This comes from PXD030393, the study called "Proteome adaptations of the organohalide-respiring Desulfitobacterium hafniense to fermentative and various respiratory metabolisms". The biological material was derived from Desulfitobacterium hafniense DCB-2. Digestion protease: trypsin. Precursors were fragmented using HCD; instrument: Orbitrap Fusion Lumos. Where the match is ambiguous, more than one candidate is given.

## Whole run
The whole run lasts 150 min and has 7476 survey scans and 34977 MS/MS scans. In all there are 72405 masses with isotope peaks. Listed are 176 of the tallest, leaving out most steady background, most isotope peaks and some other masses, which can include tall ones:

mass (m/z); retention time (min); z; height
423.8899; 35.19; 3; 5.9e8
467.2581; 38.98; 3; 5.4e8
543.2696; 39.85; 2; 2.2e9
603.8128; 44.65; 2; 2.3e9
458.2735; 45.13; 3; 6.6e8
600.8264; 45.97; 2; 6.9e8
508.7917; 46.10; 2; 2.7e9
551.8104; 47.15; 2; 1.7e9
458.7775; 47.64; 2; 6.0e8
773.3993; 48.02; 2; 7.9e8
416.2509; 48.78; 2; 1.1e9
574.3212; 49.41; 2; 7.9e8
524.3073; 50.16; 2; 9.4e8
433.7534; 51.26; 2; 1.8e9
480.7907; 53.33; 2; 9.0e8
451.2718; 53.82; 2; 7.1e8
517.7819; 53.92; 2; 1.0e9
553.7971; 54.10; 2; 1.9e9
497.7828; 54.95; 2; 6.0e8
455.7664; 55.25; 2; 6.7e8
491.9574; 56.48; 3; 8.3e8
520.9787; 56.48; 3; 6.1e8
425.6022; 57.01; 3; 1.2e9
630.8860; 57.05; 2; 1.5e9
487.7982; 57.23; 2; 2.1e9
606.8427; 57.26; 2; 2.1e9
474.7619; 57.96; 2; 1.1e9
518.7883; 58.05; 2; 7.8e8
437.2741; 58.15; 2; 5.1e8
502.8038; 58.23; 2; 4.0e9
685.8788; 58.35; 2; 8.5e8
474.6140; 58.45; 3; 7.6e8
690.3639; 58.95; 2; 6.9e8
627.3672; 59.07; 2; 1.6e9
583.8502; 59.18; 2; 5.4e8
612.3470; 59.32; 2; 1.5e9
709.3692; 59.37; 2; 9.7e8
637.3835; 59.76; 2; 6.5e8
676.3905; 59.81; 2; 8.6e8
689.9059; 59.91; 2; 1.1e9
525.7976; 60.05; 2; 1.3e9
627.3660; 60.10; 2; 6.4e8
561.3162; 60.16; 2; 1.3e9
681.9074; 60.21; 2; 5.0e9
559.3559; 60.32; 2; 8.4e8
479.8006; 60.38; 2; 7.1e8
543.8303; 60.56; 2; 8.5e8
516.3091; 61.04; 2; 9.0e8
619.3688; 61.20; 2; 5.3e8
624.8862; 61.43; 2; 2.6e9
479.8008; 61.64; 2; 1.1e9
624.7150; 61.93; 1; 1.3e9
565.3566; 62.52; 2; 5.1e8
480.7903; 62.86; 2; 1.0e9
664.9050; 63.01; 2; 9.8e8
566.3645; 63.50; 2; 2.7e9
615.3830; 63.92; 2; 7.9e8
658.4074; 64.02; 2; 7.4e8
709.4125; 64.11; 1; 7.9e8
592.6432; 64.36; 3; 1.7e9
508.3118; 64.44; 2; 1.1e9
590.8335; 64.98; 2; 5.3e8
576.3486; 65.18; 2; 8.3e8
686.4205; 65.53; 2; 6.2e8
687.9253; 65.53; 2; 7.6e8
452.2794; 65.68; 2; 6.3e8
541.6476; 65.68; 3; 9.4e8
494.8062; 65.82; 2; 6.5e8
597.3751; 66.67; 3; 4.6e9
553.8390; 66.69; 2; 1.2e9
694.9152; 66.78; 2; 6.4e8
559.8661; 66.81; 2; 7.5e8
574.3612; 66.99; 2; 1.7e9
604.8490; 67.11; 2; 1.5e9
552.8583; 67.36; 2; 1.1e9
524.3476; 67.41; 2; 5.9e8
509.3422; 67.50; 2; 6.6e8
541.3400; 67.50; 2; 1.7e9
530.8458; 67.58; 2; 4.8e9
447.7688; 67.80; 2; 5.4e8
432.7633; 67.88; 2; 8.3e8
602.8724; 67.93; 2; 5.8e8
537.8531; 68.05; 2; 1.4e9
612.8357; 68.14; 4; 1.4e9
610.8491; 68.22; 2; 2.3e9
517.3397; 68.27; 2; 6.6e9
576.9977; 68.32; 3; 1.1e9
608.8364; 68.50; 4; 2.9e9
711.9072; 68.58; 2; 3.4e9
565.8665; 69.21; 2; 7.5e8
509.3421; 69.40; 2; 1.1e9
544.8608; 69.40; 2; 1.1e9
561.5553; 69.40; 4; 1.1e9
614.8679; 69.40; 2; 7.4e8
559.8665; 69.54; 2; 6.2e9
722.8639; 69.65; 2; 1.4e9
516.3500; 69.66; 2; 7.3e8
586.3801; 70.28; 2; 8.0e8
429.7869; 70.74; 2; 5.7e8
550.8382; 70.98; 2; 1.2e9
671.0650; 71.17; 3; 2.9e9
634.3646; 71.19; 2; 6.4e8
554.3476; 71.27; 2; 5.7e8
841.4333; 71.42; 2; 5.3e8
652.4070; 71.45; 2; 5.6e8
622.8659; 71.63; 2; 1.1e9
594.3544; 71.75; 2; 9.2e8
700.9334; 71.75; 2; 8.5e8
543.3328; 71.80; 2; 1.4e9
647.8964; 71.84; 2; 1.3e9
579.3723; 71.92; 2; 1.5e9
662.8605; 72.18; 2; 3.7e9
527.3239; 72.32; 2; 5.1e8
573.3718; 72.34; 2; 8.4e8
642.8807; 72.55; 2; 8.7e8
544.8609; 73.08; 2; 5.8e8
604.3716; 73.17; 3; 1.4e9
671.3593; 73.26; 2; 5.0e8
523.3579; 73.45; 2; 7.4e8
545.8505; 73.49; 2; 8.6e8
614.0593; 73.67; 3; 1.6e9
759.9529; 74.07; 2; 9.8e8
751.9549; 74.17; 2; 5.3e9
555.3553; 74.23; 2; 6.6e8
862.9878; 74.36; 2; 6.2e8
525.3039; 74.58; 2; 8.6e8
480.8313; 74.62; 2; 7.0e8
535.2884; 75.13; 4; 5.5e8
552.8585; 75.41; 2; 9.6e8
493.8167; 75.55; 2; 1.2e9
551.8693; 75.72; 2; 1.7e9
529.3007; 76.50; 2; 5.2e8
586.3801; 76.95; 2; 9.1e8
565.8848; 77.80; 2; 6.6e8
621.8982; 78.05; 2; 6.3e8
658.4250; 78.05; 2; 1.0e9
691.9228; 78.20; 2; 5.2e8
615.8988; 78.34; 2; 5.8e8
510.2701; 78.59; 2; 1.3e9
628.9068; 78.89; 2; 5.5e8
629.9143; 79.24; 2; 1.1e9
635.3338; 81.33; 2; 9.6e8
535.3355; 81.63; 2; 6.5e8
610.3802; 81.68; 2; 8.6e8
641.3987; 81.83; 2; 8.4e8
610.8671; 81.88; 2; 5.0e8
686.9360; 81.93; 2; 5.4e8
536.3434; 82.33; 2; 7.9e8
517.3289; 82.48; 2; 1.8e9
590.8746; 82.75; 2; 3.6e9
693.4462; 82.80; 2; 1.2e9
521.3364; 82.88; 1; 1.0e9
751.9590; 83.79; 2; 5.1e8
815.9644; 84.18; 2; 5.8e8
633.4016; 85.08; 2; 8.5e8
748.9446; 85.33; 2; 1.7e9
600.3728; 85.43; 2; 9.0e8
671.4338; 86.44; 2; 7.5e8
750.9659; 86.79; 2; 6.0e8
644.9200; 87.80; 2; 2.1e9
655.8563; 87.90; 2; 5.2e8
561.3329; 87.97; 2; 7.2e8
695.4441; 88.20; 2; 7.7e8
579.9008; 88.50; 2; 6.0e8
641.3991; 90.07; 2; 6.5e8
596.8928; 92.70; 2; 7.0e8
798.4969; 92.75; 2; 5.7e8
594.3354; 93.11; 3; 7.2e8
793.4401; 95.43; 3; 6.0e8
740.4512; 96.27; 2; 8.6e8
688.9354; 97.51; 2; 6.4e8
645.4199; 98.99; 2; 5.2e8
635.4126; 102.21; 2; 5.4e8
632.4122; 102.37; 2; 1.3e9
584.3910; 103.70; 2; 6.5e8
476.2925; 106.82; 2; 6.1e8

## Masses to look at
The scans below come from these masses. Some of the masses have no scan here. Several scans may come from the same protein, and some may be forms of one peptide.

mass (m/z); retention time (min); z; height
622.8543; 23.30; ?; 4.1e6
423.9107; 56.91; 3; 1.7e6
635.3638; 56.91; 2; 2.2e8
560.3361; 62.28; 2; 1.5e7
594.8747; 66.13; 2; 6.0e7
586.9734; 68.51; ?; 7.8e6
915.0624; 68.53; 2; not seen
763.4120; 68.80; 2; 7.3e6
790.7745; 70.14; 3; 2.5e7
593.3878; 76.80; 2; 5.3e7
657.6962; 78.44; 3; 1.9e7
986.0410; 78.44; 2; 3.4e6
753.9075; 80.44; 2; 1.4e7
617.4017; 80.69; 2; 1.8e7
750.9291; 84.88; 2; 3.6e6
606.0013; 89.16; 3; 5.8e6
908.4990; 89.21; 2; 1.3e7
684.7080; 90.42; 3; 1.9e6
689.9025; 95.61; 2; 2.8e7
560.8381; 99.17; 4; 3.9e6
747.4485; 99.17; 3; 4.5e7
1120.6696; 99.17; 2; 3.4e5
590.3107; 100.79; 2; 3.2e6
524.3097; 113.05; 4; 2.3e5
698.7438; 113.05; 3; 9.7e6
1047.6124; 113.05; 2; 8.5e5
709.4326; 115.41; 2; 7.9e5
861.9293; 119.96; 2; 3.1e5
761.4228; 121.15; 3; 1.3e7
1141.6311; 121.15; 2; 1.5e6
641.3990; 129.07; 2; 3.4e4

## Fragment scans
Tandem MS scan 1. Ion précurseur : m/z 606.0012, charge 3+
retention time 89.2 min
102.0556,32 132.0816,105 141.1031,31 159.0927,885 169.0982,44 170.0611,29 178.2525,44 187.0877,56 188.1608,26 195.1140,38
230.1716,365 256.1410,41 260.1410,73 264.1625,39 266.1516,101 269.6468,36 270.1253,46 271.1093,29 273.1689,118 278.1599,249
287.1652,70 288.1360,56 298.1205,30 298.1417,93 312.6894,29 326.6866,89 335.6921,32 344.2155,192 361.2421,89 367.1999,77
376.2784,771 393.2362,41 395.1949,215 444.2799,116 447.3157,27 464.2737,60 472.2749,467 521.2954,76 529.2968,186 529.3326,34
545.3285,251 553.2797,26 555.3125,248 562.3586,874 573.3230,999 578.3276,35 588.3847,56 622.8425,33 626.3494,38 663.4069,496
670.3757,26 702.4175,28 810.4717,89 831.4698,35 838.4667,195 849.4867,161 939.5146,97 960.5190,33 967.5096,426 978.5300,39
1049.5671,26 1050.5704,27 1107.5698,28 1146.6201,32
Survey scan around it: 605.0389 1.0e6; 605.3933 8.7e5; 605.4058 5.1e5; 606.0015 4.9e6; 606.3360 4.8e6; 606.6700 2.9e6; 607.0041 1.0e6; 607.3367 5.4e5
Peptide call: (+229.16)-NQTPPAEWTWK(+229.16) (secure)
Source protein: Leucine--tRNA ligase (leuS, B8FUR3)
Peak assignments:
102.0556	imm E
141.1031	int PA-28
159.0927	imm W
169.0982	int PA
195.1140	int PP
230.1716	cleaved tag
260.1410	int WT-28
266.1516	int PPA
270.1253	int WT-18
273.1689	y2-17^2+
288.1360	int WT
298.1417	int PAE
344.2155	b1
367.1999	int TPPA
376.2784	y1
395.1949	int PPAE
444.2799	a2
472.2749	b2
545.3285	a3
555.3125	b3-18
562.3586	y2
573.3230	b3
663.4069	y3
670.3757	b4
810.4717	a6
831.4698	y4-18
838.4667	b6
849.4867	y4
939.5146	a7
960.5190	y5-18
967.5096	b7
978.5300	y5
1049.5671	y6
1050.5704	y6 13C
1146.6201	y7

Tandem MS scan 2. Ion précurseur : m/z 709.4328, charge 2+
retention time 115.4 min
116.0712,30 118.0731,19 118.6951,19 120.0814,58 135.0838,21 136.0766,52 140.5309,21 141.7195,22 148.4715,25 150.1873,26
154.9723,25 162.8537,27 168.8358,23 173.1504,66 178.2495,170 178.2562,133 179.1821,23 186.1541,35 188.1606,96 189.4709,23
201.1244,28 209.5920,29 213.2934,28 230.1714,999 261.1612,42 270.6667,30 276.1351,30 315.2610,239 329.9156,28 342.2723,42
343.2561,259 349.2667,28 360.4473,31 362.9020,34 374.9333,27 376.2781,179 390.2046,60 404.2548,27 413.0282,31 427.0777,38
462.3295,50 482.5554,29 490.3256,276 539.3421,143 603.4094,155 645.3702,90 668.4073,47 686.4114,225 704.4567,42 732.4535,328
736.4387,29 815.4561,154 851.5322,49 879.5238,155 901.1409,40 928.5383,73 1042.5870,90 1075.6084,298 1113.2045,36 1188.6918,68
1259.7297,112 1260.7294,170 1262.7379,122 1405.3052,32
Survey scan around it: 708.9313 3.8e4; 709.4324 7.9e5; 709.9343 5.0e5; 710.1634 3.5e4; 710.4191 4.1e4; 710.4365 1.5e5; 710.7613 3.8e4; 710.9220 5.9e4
Peptide call: (+229.16)-IFLEFYK(+229.16) (secure)
Source protein: Leucine--tRNA ligase (leuS, B8FUR3)
Peak assignments:
120.0814	imm F
136.0766	imm Y
230.1714	cleaved tag
261.1612	int FL
315.2610	a1
343.2561	b1
376.2781	y1
390.2046	int FLE
462.3295	a2
490.3256	b2
539.3421	y2
603.4094	b3
686.4114	y3
704.4567	a4
732.4535	b4
815.4561	y4
851.5322	a5
879.5238	b5
928.5383	y5
1042.5870	b6
1075.6084	y6

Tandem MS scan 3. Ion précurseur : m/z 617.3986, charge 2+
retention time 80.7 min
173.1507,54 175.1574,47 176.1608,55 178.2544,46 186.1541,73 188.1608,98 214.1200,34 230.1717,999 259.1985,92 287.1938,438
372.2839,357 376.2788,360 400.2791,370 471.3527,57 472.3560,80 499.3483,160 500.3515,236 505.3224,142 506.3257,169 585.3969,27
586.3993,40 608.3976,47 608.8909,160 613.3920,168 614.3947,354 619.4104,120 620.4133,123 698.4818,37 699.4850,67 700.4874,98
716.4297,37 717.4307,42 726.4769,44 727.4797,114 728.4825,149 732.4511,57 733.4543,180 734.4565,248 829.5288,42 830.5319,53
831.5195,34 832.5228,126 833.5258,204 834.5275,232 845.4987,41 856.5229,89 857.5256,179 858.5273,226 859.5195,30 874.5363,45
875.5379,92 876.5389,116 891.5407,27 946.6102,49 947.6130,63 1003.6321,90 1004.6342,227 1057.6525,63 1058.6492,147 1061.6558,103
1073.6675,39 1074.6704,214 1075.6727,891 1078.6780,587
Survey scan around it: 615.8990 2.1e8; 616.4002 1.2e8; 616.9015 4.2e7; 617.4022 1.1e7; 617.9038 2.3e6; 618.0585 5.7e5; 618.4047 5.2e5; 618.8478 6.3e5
Peptide call: (+229.16)-ISSIEVK(+229.16) (uncertain)
Source protein: Prokaryotic membrane lipoprotein lipid attachment site profile (Dhaf_4921, B8G0H9), if the peptide is right
Peak assignments:
230.1717	cleaved tag
376.2788	y1
608.3976	precursor-18^2+
608.8909	precursor-17^2+
858.5273	b6
891.5407	y6

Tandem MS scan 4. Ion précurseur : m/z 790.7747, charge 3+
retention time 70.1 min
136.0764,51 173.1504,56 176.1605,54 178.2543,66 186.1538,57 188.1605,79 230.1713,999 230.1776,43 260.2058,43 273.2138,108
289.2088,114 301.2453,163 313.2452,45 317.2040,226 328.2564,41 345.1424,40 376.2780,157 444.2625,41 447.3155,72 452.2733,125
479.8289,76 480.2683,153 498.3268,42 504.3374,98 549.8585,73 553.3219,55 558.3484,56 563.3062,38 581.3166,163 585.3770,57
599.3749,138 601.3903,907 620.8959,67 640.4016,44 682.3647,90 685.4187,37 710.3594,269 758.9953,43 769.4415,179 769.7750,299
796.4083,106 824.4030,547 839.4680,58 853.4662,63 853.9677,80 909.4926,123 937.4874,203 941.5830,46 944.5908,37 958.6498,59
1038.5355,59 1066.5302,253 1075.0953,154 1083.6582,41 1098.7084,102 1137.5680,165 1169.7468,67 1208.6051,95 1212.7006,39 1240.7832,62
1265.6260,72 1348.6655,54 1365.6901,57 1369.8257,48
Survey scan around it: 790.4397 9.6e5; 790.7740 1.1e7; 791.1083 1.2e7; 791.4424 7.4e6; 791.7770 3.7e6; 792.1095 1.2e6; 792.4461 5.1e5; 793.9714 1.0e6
Peptide call: (+229.16)-SYTENIEAAGM(+15.99)K(+229.16)PGAK(+229.16) (secure)
Source protein: Transcriptional regulator, GntR family (Dhaf_4635, B8FXN5)
Peak assignments:
136.0764	imm Y
230.1713	cleaved tag
289.2088	a1
317.2040	b1
345.1424	int TEN
376.2780	y1
447.3155	y2
452.2733	a2
479.8289	y5^2+
480.2683	b2
504.3374	y3
553.3219	a3
563.3062	b3-18
581.3166	b3
601.3903	y4
682.3647	a4
710.3594	b4
769.4415	precursor-64^3+
769.7750	precursor-64^3+ 13C
796.4083	a5
824.4030	b5
909.4926	a6
937.4874	b6
958.6498	y5
1038.5355	a7
1066.5302	b7
1098.7084	y7-64
1137.5680	b8
1169.7468	y8-64
1208.6051	b9
1240.7832	y9-64
1265.6260	b10
1348.6655	b11-64
1369.8257	y10-64

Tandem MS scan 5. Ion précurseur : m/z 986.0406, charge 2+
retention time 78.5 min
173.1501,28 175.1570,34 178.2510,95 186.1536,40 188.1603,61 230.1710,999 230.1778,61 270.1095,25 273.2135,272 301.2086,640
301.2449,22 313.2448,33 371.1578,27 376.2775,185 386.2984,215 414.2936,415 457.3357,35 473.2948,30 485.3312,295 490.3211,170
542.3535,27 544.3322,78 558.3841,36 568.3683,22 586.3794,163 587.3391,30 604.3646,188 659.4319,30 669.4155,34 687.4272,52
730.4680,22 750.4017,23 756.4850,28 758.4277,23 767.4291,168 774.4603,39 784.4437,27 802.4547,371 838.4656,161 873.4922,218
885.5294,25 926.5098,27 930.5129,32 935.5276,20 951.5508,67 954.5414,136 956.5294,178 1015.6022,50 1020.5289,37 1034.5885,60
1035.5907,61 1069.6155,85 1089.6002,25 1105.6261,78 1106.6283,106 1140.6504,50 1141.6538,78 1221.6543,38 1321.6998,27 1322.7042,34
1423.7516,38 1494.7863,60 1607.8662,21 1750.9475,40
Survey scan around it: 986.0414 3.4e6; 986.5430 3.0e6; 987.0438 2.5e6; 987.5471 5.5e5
Peptide call: (+229.16)-AIATTDAM(+15.99)IAYNNK(+229.16) (secure)
Source protein: [methyl-Co(III) glycine betaine-specific corrinoid protein]--tetrahydrofolate methyltransferase (mtgA, Q24SP6)
Peak assignments:
230.1710	cleaved tag
273.2135	a1
301.2086	b1
376.2775	y1
386.2984	a2
414.2936	b2
457.3357	a3
473.2948	y2-17
485.3312	b3
490.3211	y2
558.3841	a4
568.3683	b4-18
586.3794	b4
587.3391	y3-17
604.3646	y3
659.4319	a5
669.4155	b5-18
687.4272	b5
750.4017	y4-17
767.4291	y4
774.4603	a6
784.4437	b6-18
802.4547	b6
838.4656	y5
873.4922	b7
951.5508	y6
956.5294	b8-64
1020.5289	b8
1034.5885	y7-64
1035.5907	y7-64 13C
1069.6155	b9-64
1105.6261	y8-64
1106.6283	y8-64 13C
1140.6504	b10-64
1321.6998	y10-64
1322.7042	y10-64 13C

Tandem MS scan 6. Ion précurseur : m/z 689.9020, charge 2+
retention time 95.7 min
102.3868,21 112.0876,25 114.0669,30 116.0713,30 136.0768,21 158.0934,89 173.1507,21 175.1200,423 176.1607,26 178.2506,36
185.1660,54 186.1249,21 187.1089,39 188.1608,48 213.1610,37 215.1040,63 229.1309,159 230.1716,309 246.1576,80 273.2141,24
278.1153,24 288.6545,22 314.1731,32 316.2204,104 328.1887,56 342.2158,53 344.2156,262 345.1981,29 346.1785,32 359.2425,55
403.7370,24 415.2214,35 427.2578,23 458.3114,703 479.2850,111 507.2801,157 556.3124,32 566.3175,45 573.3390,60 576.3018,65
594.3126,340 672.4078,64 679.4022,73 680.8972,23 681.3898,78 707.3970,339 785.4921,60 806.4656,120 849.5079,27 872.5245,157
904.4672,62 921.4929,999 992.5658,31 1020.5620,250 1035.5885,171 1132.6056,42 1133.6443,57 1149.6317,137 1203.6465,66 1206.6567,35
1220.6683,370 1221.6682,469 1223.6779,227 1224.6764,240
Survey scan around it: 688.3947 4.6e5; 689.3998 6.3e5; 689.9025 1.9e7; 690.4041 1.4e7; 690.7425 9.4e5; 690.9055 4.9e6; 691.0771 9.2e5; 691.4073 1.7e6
Peptide call: (+229.16)-NYSIVDVIAR (secure)
Source protein: Leucine--tRNA ligase (leuS, B8FUR3)
Peak assignments:
112.0876	imm R-17
136.0768	imm Y
158.0934	y1-17
175.1200	y1
185.1660	int IV-28
187.1089	int VD-28
213.1610	int IV
215.1040	int VD
229.1309	y2-17
230.1716	cleaved tag
246.1576	y2
314.1731	int VDV
316.2204	a1
328.1887	int IVD
342.2158	y3-17
344.2156	b1
359.2425	y3
415.2214	int SIVD
427.2578	int IVDV
458.3114	y4
479.2850	a2
507.2801	b2
556.3124	y5-17
566.3175	a3
573.3390	y5
576.3018	b3-18
594.3126	b3
672.4078	y6
679.4022	a4
680.8972	precursor-18^2+
681.3898	precursor-17^2+
707.3970	b4
785.4921	y7
806.4656	b5
872.5245	y8
904.4672	b6-17
921.4929	b6
992.5658	a7
1020.5620	b7
1035.5885	y9
1133.6443	b8

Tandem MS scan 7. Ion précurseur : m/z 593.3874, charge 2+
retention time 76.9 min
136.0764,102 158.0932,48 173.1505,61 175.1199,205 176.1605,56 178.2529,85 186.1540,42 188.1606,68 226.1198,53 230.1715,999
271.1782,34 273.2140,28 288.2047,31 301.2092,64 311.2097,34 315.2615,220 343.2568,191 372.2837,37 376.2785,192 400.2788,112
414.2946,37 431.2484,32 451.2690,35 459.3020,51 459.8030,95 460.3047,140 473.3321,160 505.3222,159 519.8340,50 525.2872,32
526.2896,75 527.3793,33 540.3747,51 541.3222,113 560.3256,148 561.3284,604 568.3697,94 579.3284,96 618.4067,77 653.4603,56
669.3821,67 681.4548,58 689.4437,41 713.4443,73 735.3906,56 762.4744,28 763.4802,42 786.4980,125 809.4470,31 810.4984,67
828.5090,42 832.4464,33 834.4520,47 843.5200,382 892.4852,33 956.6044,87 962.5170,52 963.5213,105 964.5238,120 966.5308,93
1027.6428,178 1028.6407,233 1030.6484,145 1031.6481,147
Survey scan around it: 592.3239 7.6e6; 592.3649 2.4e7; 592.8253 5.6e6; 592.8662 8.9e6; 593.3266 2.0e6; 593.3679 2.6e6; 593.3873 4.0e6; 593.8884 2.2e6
Peptide call: (+229.16)-IGPAIEK(+229.16) (secure)
Source protein: Diaminopimelate epimerase (dapF, B8FSD4)
Peak assignments:
226.1198	int GPA
230.1715	cleaved tag
315.2615	a1
343.2568	b1
372.2837	a2
376.2785	y1
400.2788	b2
505.3222	y2
540.3747	a4
568.3697	b4
618.4067	y3
653.4603	a5
681.4548	b5
689.4437	y4
786.4980	y5
810.4984	b6
843.5200	y6

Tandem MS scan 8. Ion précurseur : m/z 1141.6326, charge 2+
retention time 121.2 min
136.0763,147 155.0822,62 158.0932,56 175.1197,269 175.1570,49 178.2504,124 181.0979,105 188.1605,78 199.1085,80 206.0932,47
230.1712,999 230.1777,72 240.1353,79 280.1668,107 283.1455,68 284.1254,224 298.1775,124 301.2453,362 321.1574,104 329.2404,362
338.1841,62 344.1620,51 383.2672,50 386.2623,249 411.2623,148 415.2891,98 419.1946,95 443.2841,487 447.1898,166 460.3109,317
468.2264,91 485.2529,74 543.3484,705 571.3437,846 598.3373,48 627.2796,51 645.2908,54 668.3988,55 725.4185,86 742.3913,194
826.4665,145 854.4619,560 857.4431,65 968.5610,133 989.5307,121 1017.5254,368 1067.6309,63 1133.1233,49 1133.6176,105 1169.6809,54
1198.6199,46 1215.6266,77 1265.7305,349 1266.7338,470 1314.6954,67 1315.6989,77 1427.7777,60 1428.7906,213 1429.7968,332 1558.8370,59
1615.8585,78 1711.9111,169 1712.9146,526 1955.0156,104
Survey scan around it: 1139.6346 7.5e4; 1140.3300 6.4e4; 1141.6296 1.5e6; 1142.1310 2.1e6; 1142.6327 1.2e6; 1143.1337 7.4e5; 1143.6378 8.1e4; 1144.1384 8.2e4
Peptide call: (+229.16)-VGGQPGEYPTVLIGSIFYR (secure)
Source protein: [methyl-Co(III) glycine betaine-specific corrinoid protein]--tetrahydrofolate methyltransferase (mtgA, Q24SP6)
Peak assignments:
136.0763	imm Y
155.0822	int PG
158.0932	y1-17
175.1197	y1
181.0979	int PT-18
199.1085	int PT
230.1712	cleaved tag
280.1668	int PTV-18
284.1254	int PGE
298.1775	int PTV
301.2453	a1
321.1574	y2-17
329.2404	b1
338.1841	y2
383.2672	int VLIG
386.2623	b2
411.2623	int PTVL
415.2891	a3
443.2841	b3
447.1898	int PGEY
468.2264	y3-17
485.2529	y3
543.3484	a4
571.3437	b4
598.3373	y4
645.2908	int PGEYPT
668.3988	b5
725.4185	b6
742.3913	y6
826.4665	a7
854.4619	b7
968.5610	y8
989.5307	a8
1017.5254	b8
1067.6309	y9
1133.1233	precursor-17^2+
1133.6176	precursor-17^2+ 13C
1215.6266	b10
1265.7305	y11
1266.7338	y11 13C
1314.6954	b11
1315.6989	b11 13C
1427.7777	b12
1428.7906	y12
1429.7968	y12 13C
1711.9111	y15

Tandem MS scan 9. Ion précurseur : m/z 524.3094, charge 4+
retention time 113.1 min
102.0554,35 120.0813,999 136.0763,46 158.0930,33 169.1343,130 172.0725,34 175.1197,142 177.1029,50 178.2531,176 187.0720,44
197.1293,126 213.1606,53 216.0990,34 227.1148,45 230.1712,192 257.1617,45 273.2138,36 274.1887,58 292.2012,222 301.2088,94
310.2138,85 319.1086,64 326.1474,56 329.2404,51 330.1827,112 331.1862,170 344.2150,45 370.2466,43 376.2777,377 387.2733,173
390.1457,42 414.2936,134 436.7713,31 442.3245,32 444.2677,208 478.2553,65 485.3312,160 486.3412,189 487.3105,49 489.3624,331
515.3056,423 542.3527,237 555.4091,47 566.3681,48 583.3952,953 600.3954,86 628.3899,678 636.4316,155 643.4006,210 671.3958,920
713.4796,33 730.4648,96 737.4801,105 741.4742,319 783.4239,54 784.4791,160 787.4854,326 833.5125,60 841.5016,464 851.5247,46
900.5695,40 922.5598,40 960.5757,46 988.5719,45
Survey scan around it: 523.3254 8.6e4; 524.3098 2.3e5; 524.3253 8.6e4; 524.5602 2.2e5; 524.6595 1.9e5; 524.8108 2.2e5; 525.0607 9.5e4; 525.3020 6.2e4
Peptide call: (+229.16)-VDALIIGGGM(+15.99)ANTFLK(+229.16) (secure)
Source protein: Phosphoglycerate kinase (pgk, B8FXW2)
Peak assignments:
120.0813	imm F
172.0725	int GGG
230.1712	cleaved tag
319.1086	int GGGM(+15.99)
329.2404	b1
376.2777	y1
390.1457	int GM(+15.99)AN
444.2677	b2
487.3105	a3
489.3624	y2
515.3056	b3
600.3954	a4
628.3899	b4
636.4316	y3
713.4796	a5
737.4801	y4
741.4742	b5
833.5125	y5-18
851.5247	y5
922.5598	y6

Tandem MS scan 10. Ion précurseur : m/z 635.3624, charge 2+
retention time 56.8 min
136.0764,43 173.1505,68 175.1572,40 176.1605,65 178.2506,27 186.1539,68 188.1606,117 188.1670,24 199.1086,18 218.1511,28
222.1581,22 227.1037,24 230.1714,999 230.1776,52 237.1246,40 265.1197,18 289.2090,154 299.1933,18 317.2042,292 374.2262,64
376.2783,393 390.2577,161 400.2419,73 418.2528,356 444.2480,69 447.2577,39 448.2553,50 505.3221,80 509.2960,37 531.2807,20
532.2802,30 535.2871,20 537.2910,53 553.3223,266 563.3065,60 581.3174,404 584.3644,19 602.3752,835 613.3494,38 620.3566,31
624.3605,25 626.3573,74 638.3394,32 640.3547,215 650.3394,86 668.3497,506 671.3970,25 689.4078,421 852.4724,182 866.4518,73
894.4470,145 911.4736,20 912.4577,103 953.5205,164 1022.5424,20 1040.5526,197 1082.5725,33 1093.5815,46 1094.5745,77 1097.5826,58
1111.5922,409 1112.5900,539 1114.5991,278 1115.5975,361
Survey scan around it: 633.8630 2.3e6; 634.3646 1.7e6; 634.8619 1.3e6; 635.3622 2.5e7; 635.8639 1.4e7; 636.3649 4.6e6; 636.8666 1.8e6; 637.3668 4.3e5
Peptide call: (+229.16)-STYSPEK(+229.16) (secure)
Source protein: Transcriptional regulator, GntR family (Dhaf_4635, B8FXN5)
Peak assignments:
136.0764	imm Y
199.1086	int PE-28
227.1037	int PE
230.1714	cleaved tag
237.1246	int TY-28
265.1197	int TY
289.2090	a1
317.2042	b1
376.2783	y1
390.2577	a2
400.2419	b2-18
418.2528	b2
505.3221	y2
553.3223	a3
563.3065	b3-18
581.3174	b3
584.3644	y3-18
602.3752	y3
626.3573	precursor-18^2+
640.3547	a4
650.3394	b4-18
668.3497	b4
671.3970	y4-18
689.4078	y4
852.4724	y5
866.4518	a6
894.4470	b6
953.5205	y6

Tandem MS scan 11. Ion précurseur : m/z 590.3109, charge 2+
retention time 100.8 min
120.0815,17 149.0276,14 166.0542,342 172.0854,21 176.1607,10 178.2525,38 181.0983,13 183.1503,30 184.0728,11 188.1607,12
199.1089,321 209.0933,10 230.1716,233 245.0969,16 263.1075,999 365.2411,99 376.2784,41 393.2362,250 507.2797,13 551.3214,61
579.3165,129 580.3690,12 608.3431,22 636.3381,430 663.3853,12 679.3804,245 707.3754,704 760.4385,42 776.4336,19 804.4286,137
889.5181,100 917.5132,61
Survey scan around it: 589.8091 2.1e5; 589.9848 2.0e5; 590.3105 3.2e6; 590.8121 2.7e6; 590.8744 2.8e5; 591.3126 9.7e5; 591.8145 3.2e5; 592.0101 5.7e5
Peptide call: (+229.16)-YWGAPIPM(+15.99) (secure)
Source protein: Leucine--tRNA ligase (leuS, B8FUR3)
Peak assignments:
166.0542	y1
199.1089	y2-64
230.1716	cleaved tag
245.0969	y2-18
263.1075	y2
365.2411	a1
393.2362	b1
551.3214	a2
579.3165	b2
608.3431	a3
636.3381	b3
679.3804	a4
707.3754	b4
776.4336	a5
804.4286	b5
889.5181	a6
917.5132	b6

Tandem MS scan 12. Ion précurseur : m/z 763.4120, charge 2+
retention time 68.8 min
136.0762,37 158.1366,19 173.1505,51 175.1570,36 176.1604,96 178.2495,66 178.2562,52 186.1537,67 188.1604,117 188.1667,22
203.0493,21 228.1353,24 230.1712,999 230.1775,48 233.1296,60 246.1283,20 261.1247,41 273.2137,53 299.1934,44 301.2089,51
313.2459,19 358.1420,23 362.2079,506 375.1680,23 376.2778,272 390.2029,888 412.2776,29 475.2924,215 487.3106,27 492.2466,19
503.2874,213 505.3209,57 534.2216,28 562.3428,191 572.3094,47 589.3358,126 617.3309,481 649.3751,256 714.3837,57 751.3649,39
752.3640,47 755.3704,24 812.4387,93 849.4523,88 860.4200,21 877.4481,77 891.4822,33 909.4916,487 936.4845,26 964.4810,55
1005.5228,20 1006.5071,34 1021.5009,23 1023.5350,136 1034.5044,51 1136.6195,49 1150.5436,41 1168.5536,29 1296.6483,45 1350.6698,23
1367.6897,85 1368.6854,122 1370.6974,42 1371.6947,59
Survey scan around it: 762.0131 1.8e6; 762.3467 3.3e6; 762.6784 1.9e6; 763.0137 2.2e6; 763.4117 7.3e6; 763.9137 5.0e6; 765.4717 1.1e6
Peptide call: (+229.16)-C(+57.02)INPYSGEK(+229.16) (secure)
Source protein: Leucine--tRNA ligase (leuS, B8FUR3)
Peak assignments:
136.0762	imm Y
228.1353	int IN
230.1712	cleaved tag
233.1296	int PY-28
261.1247	int PY
362.2079	a1
375.1680	int NPY
376.2778	y1
390.2029	b1
475.2924	a2
487.3106	y2-18
503.2874	b2
505.3209	y2
534.2216	int PYSGE
562.3428	y3
589.3358	a3
617.3309	b3
649.3751	y4
714.3837	b4
812.4387	y5
849.4523	a5
860.4200	b5-17
877.4481	b5
891.4822	y6-18
909.4916	y6
936.4845	a6
964.4810	b6
1005.5228	y7-18
1006.5071	y7-17
1021.5009	b7
1023.5350	y7
1136.6195	y8
1150.5436	b8

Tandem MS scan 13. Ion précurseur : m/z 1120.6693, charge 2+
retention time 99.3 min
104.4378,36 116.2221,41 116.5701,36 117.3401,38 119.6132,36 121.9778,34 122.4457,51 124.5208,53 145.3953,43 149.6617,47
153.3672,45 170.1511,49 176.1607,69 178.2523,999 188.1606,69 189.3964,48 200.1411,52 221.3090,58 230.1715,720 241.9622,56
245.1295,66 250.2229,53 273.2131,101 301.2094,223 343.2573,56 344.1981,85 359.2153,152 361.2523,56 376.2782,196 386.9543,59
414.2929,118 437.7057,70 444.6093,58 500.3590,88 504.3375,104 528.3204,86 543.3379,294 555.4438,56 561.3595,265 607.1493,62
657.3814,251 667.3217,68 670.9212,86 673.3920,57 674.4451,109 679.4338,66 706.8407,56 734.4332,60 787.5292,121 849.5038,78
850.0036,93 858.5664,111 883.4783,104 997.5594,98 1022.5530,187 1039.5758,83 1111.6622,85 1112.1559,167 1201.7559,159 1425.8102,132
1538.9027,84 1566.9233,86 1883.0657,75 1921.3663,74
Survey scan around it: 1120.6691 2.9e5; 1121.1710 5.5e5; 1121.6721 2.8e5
Peptide call: (+229.16)-ALENPERPFVAIIGGAK(+229.16) (secure)
Source protein: Phosphoglycerate kinase (pgk, B8FXW2)
Peak assignments:
230.1715	cleaved tag
245.1295	int PF
273.2131	a1
301.2094	b1
344.1981	int PFV
376.2782	y1
414.2929	b2
504.3375	y3
528.3204	int PFVAI
543.3379	b3
561.3595	y4
657.3814	b4
670.9212	y11-17^2+
674.4451	y5
679.4338	y11^2+
787.5292	y6
849.5038	y14^2+
850.0036	y14^2+ 13C
858.5664	y7
883.4783	b6
1022.5530	b7-17
1039.5758	b7
1111.6622	precursor-18^2+
1112.1559	precursor-17^2+
1201.7559	y10
1566.9233	y13-17

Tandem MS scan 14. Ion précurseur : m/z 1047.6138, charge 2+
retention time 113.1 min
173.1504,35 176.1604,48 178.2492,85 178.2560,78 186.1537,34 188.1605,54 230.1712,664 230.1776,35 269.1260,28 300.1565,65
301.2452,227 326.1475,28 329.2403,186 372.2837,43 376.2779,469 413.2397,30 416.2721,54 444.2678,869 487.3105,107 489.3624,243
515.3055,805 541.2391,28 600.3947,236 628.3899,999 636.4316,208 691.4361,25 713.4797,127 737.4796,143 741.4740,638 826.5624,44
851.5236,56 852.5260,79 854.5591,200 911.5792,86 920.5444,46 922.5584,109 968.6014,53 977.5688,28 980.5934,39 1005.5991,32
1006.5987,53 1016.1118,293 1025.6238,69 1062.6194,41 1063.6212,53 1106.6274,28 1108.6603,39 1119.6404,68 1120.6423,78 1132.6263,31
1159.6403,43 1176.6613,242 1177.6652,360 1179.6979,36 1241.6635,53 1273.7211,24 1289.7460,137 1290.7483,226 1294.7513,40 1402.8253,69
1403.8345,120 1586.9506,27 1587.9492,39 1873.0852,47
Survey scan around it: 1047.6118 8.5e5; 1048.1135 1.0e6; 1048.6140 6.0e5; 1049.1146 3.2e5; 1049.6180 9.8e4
The same neutral mass as scan 9, in a different charge state and at about the same time. The peaks in common include that scan's b4, b5, y1, y2, y3, y4, y5 and y6.
Peptide call: (+229.16)-VDALIIGGGM(+15.99)ANTFLK(+229.16) (secure)
Source protein: Phosphoglycerate kinase (pgk, B8FXW2)
Peak assignments:
230.1712	cleaved tag
300.1565	int DAL
301.2452	a1
329.2403	b1
376.2779	y1
413.2397	int DALI
416.2721	a2
444.2678	b2
487.3105	a3
489.3624	y2
515.3055	b3
600.3947	a4
628.3899	b4
636.4316	y3
713.4797	a5
737.4796	y4
741.4740	b5
826.5624	a6
851.5236	y5
854.5591	b6
911.5792	b7
922.5584	y6
968.6014	b8
1005.5991	y7-64
1025.6238	b9
1062.6194	y8-64
1063.6212	y8-64 13C
1108.6603	b10-64
1119.6404	y9-64
1120.6423	y9-64 13C
1176.6613	y10-64
1179.6979	b11-64
1289.7460	y11-64
1402.8253	y12-64
1586.9506	y14-64
1587.9492	y14-64 13C

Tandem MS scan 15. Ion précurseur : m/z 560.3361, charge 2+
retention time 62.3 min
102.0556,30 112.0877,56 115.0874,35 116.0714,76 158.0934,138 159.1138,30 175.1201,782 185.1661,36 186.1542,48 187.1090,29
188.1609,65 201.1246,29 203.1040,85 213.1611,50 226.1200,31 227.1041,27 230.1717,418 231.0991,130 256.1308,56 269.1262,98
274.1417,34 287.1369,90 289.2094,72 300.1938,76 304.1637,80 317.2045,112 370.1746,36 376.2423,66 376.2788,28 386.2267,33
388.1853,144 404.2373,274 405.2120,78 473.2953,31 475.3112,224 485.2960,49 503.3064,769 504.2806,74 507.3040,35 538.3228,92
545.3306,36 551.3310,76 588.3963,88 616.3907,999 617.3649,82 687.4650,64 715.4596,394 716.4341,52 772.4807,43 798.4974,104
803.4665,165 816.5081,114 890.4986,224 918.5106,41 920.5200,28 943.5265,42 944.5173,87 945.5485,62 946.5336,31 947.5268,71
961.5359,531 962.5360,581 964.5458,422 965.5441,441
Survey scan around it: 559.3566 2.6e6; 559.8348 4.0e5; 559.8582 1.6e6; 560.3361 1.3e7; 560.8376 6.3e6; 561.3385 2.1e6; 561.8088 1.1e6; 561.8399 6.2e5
Peptide call: (+229.16)-SSVLVTER (secure)
Source protein: Transcriptional regulator, GntR family (Dhaf_4635, B8FXN5)
Peak assignments:
102.0556	imm E
112.0877	imm R-17
158.0934	y1-17
159.1138	int SV-28
175.1201	y1
185.1661	int VL-28
187.1090	int SV
201.1246	int VT
203.1040	int TE-28
213.1611	int VL
230.1717	cleaved tag
231.0991	int TE
287.1369	y2-17
289.2094	a1
300.1938	int SVL
304.1637	y2
317.2045	b1
376.2423	a2
386.2267	b2-18
388.1853	y3-17
404.2373	b2
405.2120	y3
475.3112	a3
485.2960	b3-18
503.3064	b3
504.2806	y4
551.3310	precursor-18^2+
588.3963	a4
616.3907	b4
617.3649	y5
687.4650	a5
715.4596	b5
716.4341	y6
798.4974	b6-18
803.4665	y7
816.5081	b6
945.5485	b7

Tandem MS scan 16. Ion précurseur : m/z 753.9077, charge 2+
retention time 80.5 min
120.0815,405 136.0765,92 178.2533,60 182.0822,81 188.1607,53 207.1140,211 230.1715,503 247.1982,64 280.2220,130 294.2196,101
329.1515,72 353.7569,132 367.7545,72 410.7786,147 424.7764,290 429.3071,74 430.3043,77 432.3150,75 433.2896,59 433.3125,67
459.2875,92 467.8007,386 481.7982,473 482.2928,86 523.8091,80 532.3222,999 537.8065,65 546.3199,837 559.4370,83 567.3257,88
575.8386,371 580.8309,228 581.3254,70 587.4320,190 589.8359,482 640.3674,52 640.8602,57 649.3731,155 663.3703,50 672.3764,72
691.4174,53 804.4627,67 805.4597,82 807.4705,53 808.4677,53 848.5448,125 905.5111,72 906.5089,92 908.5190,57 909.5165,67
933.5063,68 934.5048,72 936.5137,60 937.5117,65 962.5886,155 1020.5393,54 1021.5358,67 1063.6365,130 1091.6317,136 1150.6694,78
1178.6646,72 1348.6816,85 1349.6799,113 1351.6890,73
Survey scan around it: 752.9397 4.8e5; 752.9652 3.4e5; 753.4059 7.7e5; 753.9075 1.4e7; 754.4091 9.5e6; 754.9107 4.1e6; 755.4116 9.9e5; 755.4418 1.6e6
Peptide call: (+229.16)-K(+229.16)FNNESFY (secure)
Source protein: Transcriptional regulator, GntR family (Dhaf_4635, B8FXN5)
Peak assignments:
120.0815	imm F
136.0765	imm Y
182.0822	y1
230.1715	cleaved tag
329.1515	y2
481.7982	b4^2+
537.8065	b5-17^2+
546.3199	b5^2+
559.4370	a1
580.8309	b6-18^2+
581.3254	b6-17^2+
587.4320	b1
589.8359	b6^2+
663.3703	b7^2+
848.5448	b3
962.5886	b4
1063.6365	a5
1091.6317	b5
1150.6694	a6
1178.6646	b6

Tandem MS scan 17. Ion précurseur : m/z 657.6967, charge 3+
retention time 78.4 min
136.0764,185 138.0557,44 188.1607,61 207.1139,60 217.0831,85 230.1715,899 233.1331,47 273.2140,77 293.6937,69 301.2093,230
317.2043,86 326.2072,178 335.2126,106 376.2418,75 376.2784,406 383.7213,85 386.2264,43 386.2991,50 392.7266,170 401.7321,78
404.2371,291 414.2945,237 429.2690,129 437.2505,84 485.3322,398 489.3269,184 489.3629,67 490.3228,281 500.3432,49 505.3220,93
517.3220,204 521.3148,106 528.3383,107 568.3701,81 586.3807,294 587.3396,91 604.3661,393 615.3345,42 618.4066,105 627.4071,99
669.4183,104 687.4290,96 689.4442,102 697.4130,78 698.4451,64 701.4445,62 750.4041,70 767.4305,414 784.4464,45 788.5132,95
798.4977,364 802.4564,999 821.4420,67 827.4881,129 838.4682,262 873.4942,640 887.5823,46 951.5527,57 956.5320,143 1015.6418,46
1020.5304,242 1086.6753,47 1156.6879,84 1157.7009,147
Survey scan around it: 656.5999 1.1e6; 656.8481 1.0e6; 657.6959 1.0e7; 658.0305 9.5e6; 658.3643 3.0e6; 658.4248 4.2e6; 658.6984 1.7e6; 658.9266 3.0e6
Same neutral mass as scan 5, at another charge and at about the same time. The peaks in common include that scan's b7, b8, y1, y2, y3, y4, y5 and y6.
Peptide call: (+229.16)-AIATTDAM(+15.99)IAYNNK(+229.16) (secure)
Source protein: [methyl-Co(III) glycine betaine-specific corrinoid protein]--tetrahydrofolate methyltransferase (mtgA, Q24SP6)
Peak assignments:
136.0764	imm Y
217.0831	int TD
230.1715	cleaved tag
273.2140	a1
301.2093	b1
376.2784	y1
386.2991	a2
414.2945	b2
485.3322	b3
490.3228	y2
568.3701	b4-18
586.3807	b4
587.3396	y3-17
604.3661	y3
669.4183	b5-18
687.4290	b5
750.4041	y4-17
767.4305	y4
784.4464	b6-18
802.4564	b6
821.4420	y5-17
838.4682	y5
873.4942	b7
951.5527	y6
956.5320	b8-64
1020.5304	b8
Likely co-fragmented peptide: (+229.16)-AQVVAEIK(+229.16), charge 2, m/z 658.43; its peaks: b2 429.2690, y2 489.3629, b3 528.3383, y3 618.4066, b4 627.4071, y4 689.4442, b5 698.4451, y5 788.5132, b6 827.4881, y6 887.5823, y7 1015.6418

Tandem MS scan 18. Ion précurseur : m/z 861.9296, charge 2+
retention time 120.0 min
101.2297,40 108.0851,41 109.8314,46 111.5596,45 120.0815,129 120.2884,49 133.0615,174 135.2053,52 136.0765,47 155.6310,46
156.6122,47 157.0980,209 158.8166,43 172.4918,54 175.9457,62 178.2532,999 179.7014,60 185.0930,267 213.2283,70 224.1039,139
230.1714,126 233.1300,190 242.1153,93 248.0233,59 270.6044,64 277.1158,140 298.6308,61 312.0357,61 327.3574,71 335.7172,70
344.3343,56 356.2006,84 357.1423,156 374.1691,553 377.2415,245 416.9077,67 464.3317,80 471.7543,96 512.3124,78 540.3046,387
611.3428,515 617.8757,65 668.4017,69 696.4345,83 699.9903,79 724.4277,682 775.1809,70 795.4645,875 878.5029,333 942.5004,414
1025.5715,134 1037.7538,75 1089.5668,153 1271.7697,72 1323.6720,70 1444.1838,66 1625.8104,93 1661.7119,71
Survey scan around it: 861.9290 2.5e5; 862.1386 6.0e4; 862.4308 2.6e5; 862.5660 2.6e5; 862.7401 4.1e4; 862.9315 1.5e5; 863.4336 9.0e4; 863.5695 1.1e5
Peptide call: (+229.16)-FYALAM(+15.99)FPYPSGN (secure)
Source protein: Leucine--tRNA ligase (leuS, B8FUR3)
Peak assignments:
120.0815	imm F
133.0615	y1
136.0765	imm Y
157.0980	int PS-28
185.0930	int PS
224.1039	int PSG-18
230.1714	cleaved tag
242.1153	int PSG
277.1158	y3
357.1423	y4-17
374.1691	y4
377.2415	b1
512.3124	a2
540.3046	b2
611.3428	b3
696.4345	a4
724.4277	b4
795.4645	b5
878.5029	b6-64
942.5004	b6
1025.5715	b7-64
1089.5668	b7

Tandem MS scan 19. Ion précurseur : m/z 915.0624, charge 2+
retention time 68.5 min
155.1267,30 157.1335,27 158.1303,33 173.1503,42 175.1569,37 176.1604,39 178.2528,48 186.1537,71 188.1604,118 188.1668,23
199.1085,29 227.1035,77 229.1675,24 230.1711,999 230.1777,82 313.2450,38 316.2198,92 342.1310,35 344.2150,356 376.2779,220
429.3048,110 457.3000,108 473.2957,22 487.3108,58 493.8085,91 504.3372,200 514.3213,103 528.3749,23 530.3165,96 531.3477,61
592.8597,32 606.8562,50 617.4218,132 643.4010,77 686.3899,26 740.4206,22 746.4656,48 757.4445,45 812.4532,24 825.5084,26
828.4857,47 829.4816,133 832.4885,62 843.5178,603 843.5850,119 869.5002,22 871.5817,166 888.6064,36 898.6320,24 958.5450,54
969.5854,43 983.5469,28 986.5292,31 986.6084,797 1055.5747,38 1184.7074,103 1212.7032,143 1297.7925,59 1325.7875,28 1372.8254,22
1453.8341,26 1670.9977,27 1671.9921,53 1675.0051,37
Peptide call: (+229.16)-NLGK(+229.16)DPEIQK(+229.16) (secure)
Source protein: [methyl-Co(III) glycine betaine-specific corrinoid protein]--tetrahydrofolate methyltransferase (mtgA, Q24SP6)
Peak assignments:
199.1085	int PE-28
227.1035	int PE
230.1711	cleaved tag
316.2198	a1
342.1310	int DPE
344.2150	b1
376.2779	y1
429.3048	a2
457.3000	b2
473.2957	int K(+229.16)D
487.3108	y2-17
493.8085	b5^2+
504.3372	y2
514.3213	b3
528.3749	int LGK(+229.16)
530.3165	int GK(+229.16)D
606.8562	b7^2+
617.4218	y3
643.4010	int LGK(+229.16)D
746.4656	y4
825.5084	y5-18
843.5178	y5
843.5850	a4
871.5817	b4
958.5450	y6
969.5854	b5-17
986.6084	b5
1184.7074	a7
1212.7032	b7
1297.7925	y7-18
1325.7875	b8
1372.8254	y8

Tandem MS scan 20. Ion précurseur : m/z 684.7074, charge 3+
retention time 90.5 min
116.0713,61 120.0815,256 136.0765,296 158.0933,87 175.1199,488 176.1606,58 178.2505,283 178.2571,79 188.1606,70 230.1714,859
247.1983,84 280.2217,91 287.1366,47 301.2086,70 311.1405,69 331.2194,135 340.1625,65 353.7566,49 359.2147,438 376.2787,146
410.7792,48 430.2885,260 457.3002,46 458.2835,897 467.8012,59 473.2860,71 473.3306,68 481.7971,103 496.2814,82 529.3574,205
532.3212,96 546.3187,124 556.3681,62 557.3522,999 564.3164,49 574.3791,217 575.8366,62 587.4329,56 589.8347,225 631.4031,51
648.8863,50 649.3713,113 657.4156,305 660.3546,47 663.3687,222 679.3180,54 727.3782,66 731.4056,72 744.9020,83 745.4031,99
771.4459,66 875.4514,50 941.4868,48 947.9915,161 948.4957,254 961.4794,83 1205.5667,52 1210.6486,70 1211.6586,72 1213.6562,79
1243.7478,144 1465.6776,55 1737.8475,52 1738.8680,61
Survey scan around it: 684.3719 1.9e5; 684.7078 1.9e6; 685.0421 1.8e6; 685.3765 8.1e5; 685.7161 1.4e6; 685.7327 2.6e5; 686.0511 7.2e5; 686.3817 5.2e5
Against scan 16, the neutral mass is about 545.30 Da heavier. The peaks in common include that scan's b1, b4^2+, b5^2+, b6^2+ and b7^2+. Moved by the same mass: that scan's y1 to 727.3782 (y5 here).
Peptide call: (+229.16)-K(+229.16)FNNESFYFIER (secure)
Source protein: Transcriptional regulator, GntR family (Dhaf_4635, B8FXN5)
Peak assignments:
120.0815	imm F
136.0765	imm Y
158.0933	y1-17
175.1199	y1
230.1714	cleaved tag
287.1366	y2-17
473.2860	b4-17^2+
481.7971	b4^2+
546.3187	b5^2+
564.3164	y4
587.4329	b1
589.8347	b6^2+
663.3687	b7^2+
727.3782	y5
744.9020	b8^2+
745.4031	b8^2+ 13C
961.4794	y7
1465.6776	y11

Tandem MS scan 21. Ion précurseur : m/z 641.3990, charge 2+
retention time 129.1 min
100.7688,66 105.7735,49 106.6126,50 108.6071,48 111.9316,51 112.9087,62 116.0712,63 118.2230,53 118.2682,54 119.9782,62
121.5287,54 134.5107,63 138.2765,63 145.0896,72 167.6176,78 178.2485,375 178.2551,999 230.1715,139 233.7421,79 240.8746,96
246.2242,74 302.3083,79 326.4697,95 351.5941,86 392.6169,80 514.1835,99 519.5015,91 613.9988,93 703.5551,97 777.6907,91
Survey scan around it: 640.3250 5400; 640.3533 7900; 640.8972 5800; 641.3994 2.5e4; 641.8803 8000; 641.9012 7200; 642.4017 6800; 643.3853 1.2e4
Peptide call: no confident match

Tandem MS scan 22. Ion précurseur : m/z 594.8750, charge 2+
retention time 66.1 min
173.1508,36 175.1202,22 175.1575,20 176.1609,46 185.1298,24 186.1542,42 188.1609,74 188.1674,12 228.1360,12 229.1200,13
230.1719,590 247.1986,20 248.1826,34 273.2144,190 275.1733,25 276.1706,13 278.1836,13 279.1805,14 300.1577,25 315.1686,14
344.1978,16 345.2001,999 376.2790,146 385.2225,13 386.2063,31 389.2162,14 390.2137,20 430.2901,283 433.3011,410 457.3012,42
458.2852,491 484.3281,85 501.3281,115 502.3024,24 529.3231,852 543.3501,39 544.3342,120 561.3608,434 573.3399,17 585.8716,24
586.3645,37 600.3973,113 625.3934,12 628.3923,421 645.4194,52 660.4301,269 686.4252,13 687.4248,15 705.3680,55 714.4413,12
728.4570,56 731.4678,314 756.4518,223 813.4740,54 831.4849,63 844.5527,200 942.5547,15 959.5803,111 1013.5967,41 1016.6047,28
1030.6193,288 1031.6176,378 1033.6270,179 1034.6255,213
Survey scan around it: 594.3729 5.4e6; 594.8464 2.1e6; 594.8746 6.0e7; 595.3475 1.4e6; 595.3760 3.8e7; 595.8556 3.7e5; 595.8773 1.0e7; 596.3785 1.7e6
Peptide call: (+229.16)-DIAVQGK(+229.16) (secure)
Source protein: Phosphoglycerate kinase (pgk, B8FXW2)
Peak assignments:
185.1298	int IA
228.1360	int VQ
230.1719	cleaved tag
345.2001	b1
376.2790	y1
430.2901	a2
433.3011	y2
458.2852	b2
501.3281	a3
529.3231	b3
543.3501	y3-18
544.3342	y3-17
561.3608	y3
585.8716	precursor-18^2+
586.3645	precursor-17^2+
600.3973	a4
628.3923	b4
660.4301	y4
714.4413	y5-17
728.4570	a5
731.4678	y5
756.4518	b5
813.4740	b6
844.5527	y6

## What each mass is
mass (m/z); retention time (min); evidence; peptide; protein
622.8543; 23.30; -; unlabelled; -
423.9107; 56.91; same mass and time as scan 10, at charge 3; (+229.16)-STYSPEK(+229.16); Transcriptional regulator, GntR family (B8FXN5)
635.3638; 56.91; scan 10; (+229.16)-STYSPEK(+229.16); Transcriptional regulator, GntR family (B8FXN5)
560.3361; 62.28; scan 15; (+229.16)-SSVLVTER; Transcriptional regulator, GntR family (B8FXN5)
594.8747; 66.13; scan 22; (+229.16)-DIAVQGK(+229.16); pgk
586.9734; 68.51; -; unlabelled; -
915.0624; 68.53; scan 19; (+229.16)-NLGK(+229.16)DPEIQK(+229.16); mtgA
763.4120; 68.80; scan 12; (+229.16)-C(+57.02)INPYSGEK(+229.16); leuS
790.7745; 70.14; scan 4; (+229.16)-SYTENIEAAGM(+15.99)K(+229.16)PGAK(+229.16); Transcriptional regulator, GntR family (B8FXN5)
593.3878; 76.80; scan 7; (+229.16)-IGPAIEK(+229.16); dapF
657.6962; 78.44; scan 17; (+229.16)-AIATTDAM(+15.99)IAYNNK(+229.16); mtgA
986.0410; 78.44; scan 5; (+229.16)-AIATTDAM(+15.99)IAYNNK(+229.16); mtgA
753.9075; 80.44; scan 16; (+229.16)-K(+229.16)FNNESFY; Transcriptional regulator, GntR family (B8FXN5)
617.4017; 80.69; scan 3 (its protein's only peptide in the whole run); (+229.16)-ISSIEVK(+229.16) (only a guess); Prokaryotic membrane lipoprotein lipid attachment site profile (B8G0H9), if the peptide is right (rests on one peptide)
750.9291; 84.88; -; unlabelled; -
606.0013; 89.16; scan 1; (+229.16)-NQTPPAEWTWK(+229.16); leuS
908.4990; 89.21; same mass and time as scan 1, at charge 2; (+229.16)-NQTPPAEWTWK(+229.16); leuS
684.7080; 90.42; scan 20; (+229.16)-K(+229.16)FNNESFYFIER; Transcriptional regulator, GntR family (B8FXN5)
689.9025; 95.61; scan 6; (+229.16)-NYSIVDVIAR; leuS
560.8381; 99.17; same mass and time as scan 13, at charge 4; (+229.16)-ALENPERPFVAIIGGAK(+229.16); pgk
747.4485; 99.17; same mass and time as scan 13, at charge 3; (+229.16)-ALENPERPFVAIIGGAK(+229.16); pgk
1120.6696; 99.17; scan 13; (+229.16)-ALENPERPFVAIIGGAK(+229.16); pgk
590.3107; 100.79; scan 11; (+229.16)-YWGAPIPM(+15.99); leuS
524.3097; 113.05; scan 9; (+229.16)-VDALIIGGGM(+15.99)ANTFLK(+229.16); pgk
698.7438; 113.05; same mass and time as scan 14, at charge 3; (+229.16)-VDALIIGGGM(+15.99)ANTFLK(+229.16); pgk
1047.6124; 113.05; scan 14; (+229.16)-VDALIIGGGM(+15.99)ANTFLK(+229.16); pgk
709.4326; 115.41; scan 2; (+229.16)-IFLEFYK(+229.16); leuS
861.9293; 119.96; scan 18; (+229.16)-FYALAM(+15.99)FPYPSGN; leuS
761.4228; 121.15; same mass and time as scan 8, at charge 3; (+229.16)-VGGQPGEYPTVLIGSIFYR; mtgA
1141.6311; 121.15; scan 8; (+229.16)-VGGQPGEYPTVLIGSIFYR; mtgA
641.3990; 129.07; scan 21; unlabelled; -

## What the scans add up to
- Scans 1, 2, 6, 11, 12 and 18: 6 peptides of Leucine--tRNA ligase (leuS, B8FUR3). These scans cover residues 35-47, 55-64, 93-103, 139-145, 312-320 and 433-440 of its 827 residues.
- Scans 4, 10, 15, 16 and 20: 5 peptides of Transcriptional regulator, GntR family (Dhaf_4635, B8FXN5). These scans cover residues 87-102, 118-129 and 201-215 of its 250 residues.
- Scans 5, 8, 17 and 19: 3 peptides of [methyl-Co(III) glycine betaine-specific corrinoid protein]--tetrahydrofolate methyltransferase (mtgA, Q24SP6). These scans cover residues 18-36, 115-124 and 276-289 of its 306 residues.
- Scans 9, 13, 14 and 22: 3 peptides of Phosphoglycerate kinase (pgk, B8FXW2). These scans cover residues 9-15, 183-199 and 214-229 of its 395 residues.